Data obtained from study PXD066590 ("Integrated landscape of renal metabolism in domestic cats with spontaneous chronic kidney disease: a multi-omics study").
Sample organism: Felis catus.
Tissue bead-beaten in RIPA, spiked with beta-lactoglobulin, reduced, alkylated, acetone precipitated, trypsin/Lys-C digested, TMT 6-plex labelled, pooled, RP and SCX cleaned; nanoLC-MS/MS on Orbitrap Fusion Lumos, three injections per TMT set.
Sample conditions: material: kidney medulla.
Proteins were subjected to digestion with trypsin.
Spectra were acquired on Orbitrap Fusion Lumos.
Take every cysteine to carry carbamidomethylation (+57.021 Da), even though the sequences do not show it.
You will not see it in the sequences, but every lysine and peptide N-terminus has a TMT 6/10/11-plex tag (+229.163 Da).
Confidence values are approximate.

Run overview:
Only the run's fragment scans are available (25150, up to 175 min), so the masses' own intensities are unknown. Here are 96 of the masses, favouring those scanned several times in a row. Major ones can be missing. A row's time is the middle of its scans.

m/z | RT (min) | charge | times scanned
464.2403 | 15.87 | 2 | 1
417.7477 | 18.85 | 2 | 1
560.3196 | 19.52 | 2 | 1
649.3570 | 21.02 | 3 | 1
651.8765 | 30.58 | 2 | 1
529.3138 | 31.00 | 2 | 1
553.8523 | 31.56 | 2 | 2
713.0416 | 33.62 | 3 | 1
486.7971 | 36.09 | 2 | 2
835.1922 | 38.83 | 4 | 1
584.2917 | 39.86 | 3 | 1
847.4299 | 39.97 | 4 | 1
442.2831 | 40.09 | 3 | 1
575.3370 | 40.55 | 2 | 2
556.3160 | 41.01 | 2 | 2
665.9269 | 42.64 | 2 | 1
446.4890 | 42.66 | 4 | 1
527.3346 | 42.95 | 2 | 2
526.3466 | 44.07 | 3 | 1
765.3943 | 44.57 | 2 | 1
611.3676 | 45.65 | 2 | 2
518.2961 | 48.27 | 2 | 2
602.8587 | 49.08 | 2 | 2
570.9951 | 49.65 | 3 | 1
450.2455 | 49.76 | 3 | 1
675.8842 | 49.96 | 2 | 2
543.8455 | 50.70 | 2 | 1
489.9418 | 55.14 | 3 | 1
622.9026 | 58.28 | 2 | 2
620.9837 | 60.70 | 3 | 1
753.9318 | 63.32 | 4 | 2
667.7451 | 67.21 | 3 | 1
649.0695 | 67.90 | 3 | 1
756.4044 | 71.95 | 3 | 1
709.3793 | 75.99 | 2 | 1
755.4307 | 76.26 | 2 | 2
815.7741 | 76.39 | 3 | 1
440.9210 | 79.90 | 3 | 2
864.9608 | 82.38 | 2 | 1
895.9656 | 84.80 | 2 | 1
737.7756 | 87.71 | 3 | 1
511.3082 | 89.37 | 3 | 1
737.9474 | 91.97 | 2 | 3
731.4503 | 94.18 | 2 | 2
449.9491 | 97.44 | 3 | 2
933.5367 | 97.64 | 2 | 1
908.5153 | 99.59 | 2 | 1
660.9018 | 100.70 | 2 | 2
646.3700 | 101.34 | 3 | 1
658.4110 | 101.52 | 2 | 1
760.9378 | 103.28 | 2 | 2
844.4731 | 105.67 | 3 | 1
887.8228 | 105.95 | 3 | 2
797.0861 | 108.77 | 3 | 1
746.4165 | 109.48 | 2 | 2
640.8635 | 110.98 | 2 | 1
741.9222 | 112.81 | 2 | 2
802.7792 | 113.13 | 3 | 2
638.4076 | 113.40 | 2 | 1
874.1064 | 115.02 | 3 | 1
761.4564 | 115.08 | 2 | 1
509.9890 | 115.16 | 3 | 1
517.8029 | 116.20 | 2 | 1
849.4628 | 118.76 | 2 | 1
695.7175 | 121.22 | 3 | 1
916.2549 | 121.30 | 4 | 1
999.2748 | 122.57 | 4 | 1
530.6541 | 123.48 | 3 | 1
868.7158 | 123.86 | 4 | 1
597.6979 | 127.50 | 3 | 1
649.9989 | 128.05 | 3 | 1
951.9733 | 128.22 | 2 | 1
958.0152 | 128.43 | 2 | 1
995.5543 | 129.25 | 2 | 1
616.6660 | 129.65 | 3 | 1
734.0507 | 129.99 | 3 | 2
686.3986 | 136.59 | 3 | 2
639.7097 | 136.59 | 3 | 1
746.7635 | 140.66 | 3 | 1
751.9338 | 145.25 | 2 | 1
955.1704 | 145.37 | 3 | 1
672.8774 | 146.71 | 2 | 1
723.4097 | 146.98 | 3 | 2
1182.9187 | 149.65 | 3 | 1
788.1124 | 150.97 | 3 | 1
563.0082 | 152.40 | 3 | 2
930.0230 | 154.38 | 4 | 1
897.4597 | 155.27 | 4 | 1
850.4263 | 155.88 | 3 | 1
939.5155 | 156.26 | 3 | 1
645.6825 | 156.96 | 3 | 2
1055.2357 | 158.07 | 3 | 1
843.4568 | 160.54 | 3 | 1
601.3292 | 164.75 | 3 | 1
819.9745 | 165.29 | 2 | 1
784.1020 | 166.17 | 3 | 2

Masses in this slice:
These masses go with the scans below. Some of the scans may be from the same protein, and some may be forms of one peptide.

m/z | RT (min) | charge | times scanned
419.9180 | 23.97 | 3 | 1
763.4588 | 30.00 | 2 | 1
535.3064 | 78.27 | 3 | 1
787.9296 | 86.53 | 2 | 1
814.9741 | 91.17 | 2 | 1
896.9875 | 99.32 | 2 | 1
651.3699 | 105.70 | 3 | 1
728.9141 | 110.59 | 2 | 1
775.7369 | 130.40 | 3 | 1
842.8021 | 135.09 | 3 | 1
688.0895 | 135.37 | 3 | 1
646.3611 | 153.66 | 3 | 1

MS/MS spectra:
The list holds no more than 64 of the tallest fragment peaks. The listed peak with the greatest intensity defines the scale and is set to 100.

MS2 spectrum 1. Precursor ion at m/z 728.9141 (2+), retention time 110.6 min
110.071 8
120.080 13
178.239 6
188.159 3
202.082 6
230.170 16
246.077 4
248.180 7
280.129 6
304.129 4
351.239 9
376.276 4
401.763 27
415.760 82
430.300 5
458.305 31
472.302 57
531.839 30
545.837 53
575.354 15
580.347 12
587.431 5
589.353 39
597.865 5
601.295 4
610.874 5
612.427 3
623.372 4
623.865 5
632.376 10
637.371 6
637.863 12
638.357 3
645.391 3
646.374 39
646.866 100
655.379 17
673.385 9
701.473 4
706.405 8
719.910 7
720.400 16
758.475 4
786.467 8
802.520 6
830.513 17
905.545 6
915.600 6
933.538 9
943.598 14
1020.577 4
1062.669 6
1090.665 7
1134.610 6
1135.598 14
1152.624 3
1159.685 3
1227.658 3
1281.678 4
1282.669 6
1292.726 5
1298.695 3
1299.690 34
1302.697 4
Best hit: KNELFSNF - 0.99
Protein: Na(+)/H(+) exchange regulatory cofactor NHE-RF (SLC9A3R1, A0ABI8AF27)
Explained peaks: 280.129 y(2) | 587.431 b(1) | 701.473 b(2) | 830.513 b(3) | 943.598 b(4) | 472.302 b(4)++ | 1090.665 b(5) | 545.837 b(5)++ | 589.353 b(6)++ | 646.374 b(7)++ | 1159.685 b(6)-H2O | 580.347 b(6)-H2O++ | 637.371 b(7)-H2O++ | 637.863 b(7)-NH3++ | 802.520 a(3) | 915.600 a(4) | 1062.669 a(5) | 719.910 parent-H2O++ | 720.400 parent-NH3++ | 120.080 immonium F | 230.170 tag ion

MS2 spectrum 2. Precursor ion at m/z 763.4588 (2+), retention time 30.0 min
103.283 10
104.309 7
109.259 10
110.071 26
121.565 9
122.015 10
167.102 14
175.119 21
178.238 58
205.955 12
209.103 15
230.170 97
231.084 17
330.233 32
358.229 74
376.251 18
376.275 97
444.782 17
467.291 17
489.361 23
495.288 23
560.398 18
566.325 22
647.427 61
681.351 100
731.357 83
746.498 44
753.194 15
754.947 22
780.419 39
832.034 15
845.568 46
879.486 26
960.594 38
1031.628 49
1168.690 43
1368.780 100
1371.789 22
Best hit: QHADVVSAIK - 0.99
Protein: Na(+)/H(+) exchange regulatory cofactor NHE-RF (SLC9A3R1, A0ABI8AF27)
Explained peaks: 376.275 y(1) | 489.361 y(2) | 560.398 y(3) | 647.427 y(4) | 746.498 y(5) | 845.568 y(6) | 960.594 y(7) | 1031.628 y(8) | 1168.690 y(9) | 358.229 b(1) | 495.288 b(2) | 566.325 b(3) | 681.351 b(4) | 780.419 b(5) | 879.486 b(6) | 330.233 a(1) | 467.291 a(2) | 754.947 parent-NH3++ | 209.103 internal-HA | 110.071 immonium H | 230.170 tag ion

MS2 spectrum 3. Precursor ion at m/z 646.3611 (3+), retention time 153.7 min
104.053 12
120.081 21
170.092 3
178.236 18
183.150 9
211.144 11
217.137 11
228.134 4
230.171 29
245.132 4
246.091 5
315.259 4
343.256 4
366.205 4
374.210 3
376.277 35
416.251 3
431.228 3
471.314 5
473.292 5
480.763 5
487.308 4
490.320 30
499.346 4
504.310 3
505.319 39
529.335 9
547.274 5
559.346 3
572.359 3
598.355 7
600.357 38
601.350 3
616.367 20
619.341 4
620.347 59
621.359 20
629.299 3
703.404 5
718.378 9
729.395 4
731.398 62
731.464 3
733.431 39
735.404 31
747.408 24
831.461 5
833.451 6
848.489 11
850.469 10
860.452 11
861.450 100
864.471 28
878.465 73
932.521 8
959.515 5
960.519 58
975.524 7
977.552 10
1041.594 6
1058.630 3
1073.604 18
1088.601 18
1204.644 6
Best hit: WLSMNVLMLDEK - 0.99
Protein: Glycine amidinotransferase (GATM, A0ABI8A4C5)
Explained peaks: 376.277 y(1) | 505.319 y(2) | 620.347 y(3) | 733.431 y(4) | 864.471 y(5) | 977.552 y(6) | 416.251 b(1) | 529.335 b(2) | 616.367 b(3) | 747.408 b(4) | 861.450 b(5) | 960.519 b(6) | 1073.604 b(7) | 1204.644 b(8) | 487.308 y(2)-H2O | 480.763 y(6)-NH3++ | 598.355 b(3)-H2O | 729.395 b(4)-H2O | 833.451 a(5) | 932.521 a(6) | 217.137 internal-LM-CO | 245.132 internal-LM | 246.091 internal-MN | 104.053 immonium M | 230.171 tag ion

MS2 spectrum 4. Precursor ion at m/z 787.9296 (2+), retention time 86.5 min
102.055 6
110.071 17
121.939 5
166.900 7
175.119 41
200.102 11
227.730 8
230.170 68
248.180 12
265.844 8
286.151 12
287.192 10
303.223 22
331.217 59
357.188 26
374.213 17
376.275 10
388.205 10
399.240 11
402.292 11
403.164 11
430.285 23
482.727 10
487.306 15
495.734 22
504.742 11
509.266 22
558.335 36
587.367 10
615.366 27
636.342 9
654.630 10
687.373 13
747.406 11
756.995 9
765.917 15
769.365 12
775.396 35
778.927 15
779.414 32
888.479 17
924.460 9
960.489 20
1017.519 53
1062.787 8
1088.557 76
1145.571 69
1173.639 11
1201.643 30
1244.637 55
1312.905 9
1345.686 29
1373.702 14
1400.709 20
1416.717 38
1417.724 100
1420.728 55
Best hit: TVGQCLEAIAQR - 0.99
Protein: Medium-chain acyl-CoA ligase ACSF2, mitochondrial (ACSF2, A0ABI8ADC0)
Explained peaks: 175.119 y(1) | 374.213 y(3) | 558.335 y(5) | 687.373 y(6) | 960.489 y(8) | 1145.571 y(10) | 1244.637 y(11) | 331.217 b(1) | 430.285 b(2) | 487.306 b(3) | 615.366 b(4) | 775.396 b(5) | 888.479 b(6) | 1017.519 b(7) | 1088.557 b(8) | 1201.643 b(9) | 286.151 y(2)-NH3 | 357.188 y(3)-NH3 | 303.223 a(1) | 402.292 a(2) | 587.367 a(4) | 1173.639 a(9) | 778.927 parent-H2O++ | 779.414 parent-NH3++ | 200.102 internal-AQ | 403.164 internal-CLE | 102.055 immonium E | 230.170 tag ion

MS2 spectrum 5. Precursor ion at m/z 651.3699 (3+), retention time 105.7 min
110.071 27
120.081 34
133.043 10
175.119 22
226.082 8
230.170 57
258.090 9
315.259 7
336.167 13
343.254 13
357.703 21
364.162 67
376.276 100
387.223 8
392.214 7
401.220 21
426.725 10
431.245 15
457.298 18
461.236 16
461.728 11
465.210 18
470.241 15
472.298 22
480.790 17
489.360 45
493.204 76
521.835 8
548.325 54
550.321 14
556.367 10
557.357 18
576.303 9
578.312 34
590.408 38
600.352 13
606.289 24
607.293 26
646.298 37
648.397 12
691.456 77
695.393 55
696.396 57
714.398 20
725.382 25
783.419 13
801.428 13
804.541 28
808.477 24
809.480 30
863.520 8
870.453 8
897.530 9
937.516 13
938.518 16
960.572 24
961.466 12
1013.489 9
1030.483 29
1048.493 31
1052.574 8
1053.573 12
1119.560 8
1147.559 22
Best hit: LEQNSCSVITTLK selected as M+1 - 0.99
Protein: FYVE-type domain-containing protein (WDFY1, A0ABI7ZIZ5)
Explained peaks: 376.276 y(1) | 489.360 y(2) | 590.408 y(3) | 691.456 y(4) | 804.541 y(5) | 343.254 b(1) | 472.298 b(2) | 600.352 b(3) | 714.398 b(4) | 801.428 b(5) | 961.466 b(6) | 1048.493 b(7) | 1147.559 b(8) | 783.419 b(5)-H2O | 1030.483 b(7)-H2O | 315.259 a(1) | 1119.560 a(8) | 133.043 immonium C(cam) | 230.170 tag ion

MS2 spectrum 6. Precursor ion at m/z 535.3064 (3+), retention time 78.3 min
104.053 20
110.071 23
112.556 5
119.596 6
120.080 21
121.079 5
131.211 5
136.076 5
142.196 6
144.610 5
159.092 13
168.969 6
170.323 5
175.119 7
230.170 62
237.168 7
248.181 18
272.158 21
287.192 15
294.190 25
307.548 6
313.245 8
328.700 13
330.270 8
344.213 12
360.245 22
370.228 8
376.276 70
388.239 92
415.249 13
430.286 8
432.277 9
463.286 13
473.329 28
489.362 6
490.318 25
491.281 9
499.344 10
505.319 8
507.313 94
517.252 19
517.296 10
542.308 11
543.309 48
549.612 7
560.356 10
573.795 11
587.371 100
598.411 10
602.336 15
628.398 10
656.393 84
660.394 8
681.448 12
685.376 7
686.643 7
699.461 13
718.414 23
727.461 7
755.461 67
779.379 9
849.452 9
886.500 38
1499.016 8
Best hit: GQQLVMMPNK - 0.99
Protein: Tr-type G domain-containing protein (GSPT1, A0ABI7W9G8)
Explained peaks: 376.276 y(1) | 490.318 y(2) | 587.371 y(3) | 294.190 y(3)++ | 718.414 y(4) | 849.452 y(5) | 287.192 b(1) | 415.249 b(2) | 543.309 b(3) | 656.393 b(4) | 755.461 b(5) | 886.500 b(6) | 628.398 a(4) | 104.053 immonium M | 230.170 tag ion

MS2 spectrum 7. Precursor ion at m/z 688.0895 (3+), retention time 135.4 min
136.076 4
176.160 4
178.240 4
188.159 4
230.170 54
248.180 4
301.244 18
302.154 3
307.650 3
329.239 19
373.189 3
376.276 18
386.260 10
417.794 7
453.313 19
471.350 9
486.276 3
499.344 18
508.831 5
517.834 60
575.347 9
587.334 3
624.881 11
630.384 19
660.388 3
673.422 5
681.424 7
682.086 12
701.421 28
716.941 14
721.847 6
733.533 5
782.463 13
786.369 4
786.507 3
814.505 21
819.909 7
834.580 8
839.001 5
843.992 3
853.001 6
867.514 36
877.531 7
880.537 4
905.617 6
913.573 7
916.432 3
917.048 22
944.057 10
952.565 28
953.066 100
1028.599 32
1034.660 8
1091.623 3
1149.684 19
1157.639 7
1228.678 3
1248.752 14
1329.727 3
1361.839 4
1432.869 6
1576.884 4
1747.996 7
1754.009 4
Best hit: VGLMAIVDEATKK - 0.99
Protein: Apolipoprotein A-I (APOA1, A0ABI7YH13)
Explained peaks: 376.276 y(1) | 733.533 y(2) | 834.580 y(3) | 417.794 y(3)++ | 905.617 y(4) | 453.313 y(4)++ | 1034.660 y(5) | 517.834 y(5)++ | 1149.684 y(6) | 575.347 y(6)++ | 1248.752 y(7) | 624.881 y(7)++ | 1361.839 y(8) | 681.424 y(8)++ | 1432.869 y(9) | 716.941 y(9)++ | 782.463 y(10)++ | 839.001 y(11)++ | 867.514 y(12)++ | 329.239 b(1) | 386.260 b(2) | 499.344 b(3) | 630.384 b(4) | 701.421 b(5) | 814.505 b(6) | 913.573 b(7) | 1028.599 b(8) | 1157.639 b(9) | 1228.678 b(10) | 1329.727 b(11) | 843.992 b(12)++ | 508.831 y(5)-H2O++ | 301.244 a(1) | 471.350 a(3) | 673.422 a(5) | 786.507 a(6) | 682.086 parent-H2O+++ | 302.154 internal-GLM | 373.189 internal-GLMA | 230.170 tag ion

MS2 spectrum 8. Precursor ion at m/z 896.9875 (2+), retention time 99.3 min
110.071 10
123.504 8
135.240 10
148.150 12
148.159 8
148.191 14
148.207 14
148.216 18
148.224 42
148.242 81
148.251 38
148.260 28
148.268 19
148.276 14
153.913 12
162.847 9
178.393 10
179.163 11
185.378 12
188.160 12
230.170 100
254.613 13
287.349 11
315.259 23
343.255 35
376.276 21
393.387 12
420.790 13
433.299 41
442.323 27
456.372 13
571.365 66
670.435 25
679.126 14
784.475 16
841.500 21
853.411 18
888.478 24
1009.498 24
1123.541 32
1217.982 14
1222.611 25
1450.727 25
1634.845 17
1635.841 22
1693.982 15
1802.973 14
Best hit: IVEVNGVCMEGK - 0.99
Protein: Na(+)/H(+) exchange regulatory cofactor NHE-RF (SLC9A3R1, A0ABI8AF27)
Explained peaks: 376.276 y(1) | 433.299 y(2) | 853.411 y(5) | 1009.498 y(7) | 1123.541 y(8) | 1222.611 y(9) | 1450.727 y(11) | 343.255 b(1) | 442.323 b(2) | 571.365 b(3) | 670.435 b(4) | 784.475 b(5) | 841.500 b(6) | 315.259 a(1) | 888.478 parent-NH3++ | 230.170 tag ion

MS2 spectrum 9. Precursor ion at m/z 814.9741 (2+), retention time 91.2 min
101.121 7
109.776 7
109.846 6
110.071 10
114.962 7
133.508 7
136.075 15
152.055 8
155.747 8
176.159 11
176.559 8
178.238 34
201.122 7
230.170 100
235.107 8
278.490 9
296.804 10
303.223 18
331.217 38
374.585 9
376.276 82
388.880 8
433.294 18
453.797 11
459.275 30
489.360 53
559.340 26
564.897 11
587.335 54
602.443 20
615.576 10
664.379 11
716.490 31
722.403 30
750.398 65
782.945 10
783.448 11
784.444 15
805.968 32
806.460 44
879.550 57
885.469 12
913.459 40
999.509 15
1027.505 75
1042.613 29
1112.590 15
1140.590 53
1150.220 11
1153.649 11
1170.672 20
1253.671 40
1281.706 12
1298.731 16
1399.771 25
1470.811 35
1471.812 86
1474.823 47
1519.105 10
Best hit: TQQYYNILK - 0.99
Protein: Medium-chain acyl-CoA ligase ACSF2, mitochondrial (ACSF2, A0ABI8ADC0)
Explained peaks: 376.276 y(1) | 489.360 y(2) | 602.443 y(3) | 716.490 y(4) | 879.550 y(5) | 1042.613 y(6) | 1170.672 y(7) | 1298.731 y(8) | 331.217 b(1) | 459.275 b(2) | 587.335 b(3) | 750.398 b(4) | 913.459 b(5) | 1027.505 b(6) | 1140.590 b(7) | 1253.671 b(8) | 1153.649 y(7)-NH3 | 1281.706 y(8)-NH3 | 303.223 a(1) | 559.340 a(3) | 722.403 a(4) | 885.469 a(5) | 999.509 a(6) | 1112.590 a(7) | 805.968 parent-H2O++ | 806.460 parent-NH3++ | 136.075 immonium Y | 230.170 tag ion

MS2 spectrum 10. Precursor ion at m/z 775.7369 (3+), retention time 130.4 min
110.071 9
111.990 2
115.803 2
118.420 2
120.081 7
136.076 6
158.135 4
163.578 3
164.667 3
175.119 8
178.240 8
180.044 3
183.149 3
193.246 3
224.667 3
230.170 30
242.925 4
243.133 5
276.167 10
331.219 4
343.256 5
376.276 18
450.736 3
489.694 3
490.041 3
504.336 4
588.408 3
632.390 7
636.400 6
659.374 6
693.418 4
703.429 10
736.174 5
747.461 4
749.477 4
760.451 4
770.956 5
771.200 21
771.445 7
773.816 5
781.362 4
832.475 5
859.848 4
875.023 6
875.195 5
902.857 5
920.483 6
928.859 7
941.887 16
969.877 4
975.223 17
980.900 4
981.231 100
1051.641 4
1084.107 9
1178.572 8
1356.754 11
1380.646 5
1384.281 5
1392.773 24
Best hit: LMQGFNEEMAIEAQQK - 0.99
Protein: Histone acetyltransferase type B catalytic subunit (HAT1, A0ABI7Z8Y9)
Explained peaks: 376.276 y(1) | 504.336 y(2) | 632.390 y(3) | 703.429 y(4) | 832.475 y(5) | 343.256 b(1) | 659.374 b(4) | 920.483 b(6) | 1178.572 b(8) | 1380.646 b(10) | 120.081 immonium F | 230.170 tag ion

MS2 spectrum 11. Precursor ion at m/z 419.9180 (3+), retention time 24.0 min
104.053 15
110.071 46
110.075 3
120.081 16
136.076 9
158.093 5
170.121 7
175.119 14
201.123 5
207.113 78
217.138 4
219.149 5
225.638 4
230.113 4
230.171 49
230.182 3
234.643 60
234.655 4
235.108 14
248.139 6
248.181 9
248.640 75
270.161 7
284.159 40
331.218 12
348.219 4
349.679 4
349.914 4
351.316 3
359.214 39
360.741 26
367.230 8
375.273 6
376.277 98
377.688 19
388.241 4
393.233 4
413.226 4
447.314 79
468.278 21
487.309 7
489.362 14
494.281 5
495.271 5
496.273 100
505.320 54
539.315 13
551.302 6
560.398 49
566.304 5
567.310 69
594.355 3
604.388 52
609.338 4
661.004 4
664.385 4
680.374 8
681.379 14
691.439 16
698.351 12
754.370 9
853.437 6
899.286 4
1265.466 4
Best hit: EHAMLAK - 0.99
Protein: Tr-type G domain-containing protein (GSPT1, A0ABI7W9G8)
Explained peaks: 376.277 y(1) | 447.314 y(2) | 560.398 y(3) | 691.439 y(4) | 359.214 b(1) | 496.273 b(2) | 248.640 b(2)++ | 567.310 b(3) | 284.159 b(3)++ | 698.351 b(4) | 349.679 b(4)++ | 331.218 a(1) | 468.278 a(2) | 539.315 a(3) | 104.053 immonium M | 110.071 immonium H | 230.171 tag ion

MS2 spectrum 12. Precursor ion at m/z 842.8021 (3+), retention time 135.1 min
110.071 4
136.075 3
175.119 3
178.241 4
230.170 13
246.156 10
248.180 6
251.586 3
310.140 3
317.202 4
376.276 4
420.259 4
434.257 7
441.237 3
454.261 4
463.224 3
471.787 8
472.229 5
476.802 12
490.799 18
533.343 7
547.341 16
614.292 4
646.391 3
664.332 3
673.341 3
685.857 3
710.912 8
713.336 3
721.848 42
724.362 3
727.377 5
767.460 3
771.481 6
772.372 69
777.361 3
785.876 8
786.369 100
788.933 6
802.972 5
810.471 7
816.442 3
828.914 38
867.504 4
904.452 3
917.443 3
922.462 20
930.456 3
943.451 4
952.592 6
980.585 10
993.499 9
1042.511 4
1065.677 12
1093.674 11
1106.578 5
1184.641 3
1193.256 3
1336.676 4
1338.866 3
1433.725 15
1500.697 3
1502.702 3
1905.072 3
Best hit: GRPVPMLIPTELAPTYSLDAR - 0.99
Protein: EMAP like 2 (EML2, A0ABI8AKQ9)
Explained peaks: 175.119 y(1) | 246.156 y(2) | 724.362 y(6) | 922.462 y(8) | 993.499 y(9) | 1106.578 y(10) | 1336.676 y(12) | 1433.725 y(13) | 867.504 b(6) | 434.257 b(6)++ | 980.585 b(7) | 490.799 b(7)++ | 1093.674 b(8) | 547.341 b(8)++ | 646.391 b(10)++ | 710.912 b(11)++ | 767.460 b(12)++ | 802.972 b(13)++ | 904.452 y(8)-H2O | 952.592 a(7) | 1065.677 a(8) | 441.237 internal-IPTE | 136.075 immonium Y | 230.170 tag ion

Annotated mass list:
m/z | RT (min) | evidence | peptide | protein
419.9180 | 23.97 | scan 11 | EHAMLAK | GSPT1
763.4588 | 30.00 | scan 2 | QHADVVSAIK | SLC9A3R1
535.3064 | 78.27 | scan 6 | GQQLVMMPNK | GSPT1
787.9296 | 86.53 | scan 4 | TVGQCLEAIAQR | ACSF2
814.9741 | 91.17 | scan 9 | TQQYYNILK | ACSF2
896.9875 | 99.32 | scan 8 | IVEVNGVCMEGK | SLC9A3R1
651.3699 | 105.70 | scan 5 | LEQNSCSVITTLK selected as M+1 | WDFY1
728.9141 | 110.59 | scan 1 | KNELFSNF | SLC9A3R1
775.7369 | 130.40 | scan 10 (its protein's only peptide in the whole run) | LMQGFNEEMAIEAQQK | HAT1 (rests on one peptide)
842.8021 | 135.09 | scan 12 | GRPVPMLIPTELAPTYSLDAR | EML2
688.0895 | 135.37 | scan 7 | VGLMAIVDEATKK | APOA1
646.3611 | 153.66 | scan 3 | WLSMNVLMLDEK | GATM

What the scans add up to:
- Scans 1, 2 and 8: 3 peptides of Na(+)/H(+) exchange regulatory cofactor NHE-RF (SLC9A3R1, A0ABI8AF27). These scans cover residues 206-227 and 359-366 of its 366 residues.
- Scans 4 and 9: 2 peptides of Medium-chain acyl-CoA ligase ACSF2, mitochondrial (ACSF2, A0ABI8ADC0). These scans cover residues 45-56 and 155-163 of its 744 residues.
- Scans 6 and 11: 2 peptides of Tr-type G domain-containing protein (GSPT1, A0ABI7W9G8). These scans cover residues 343-349 and 470-479 of its 640 residues.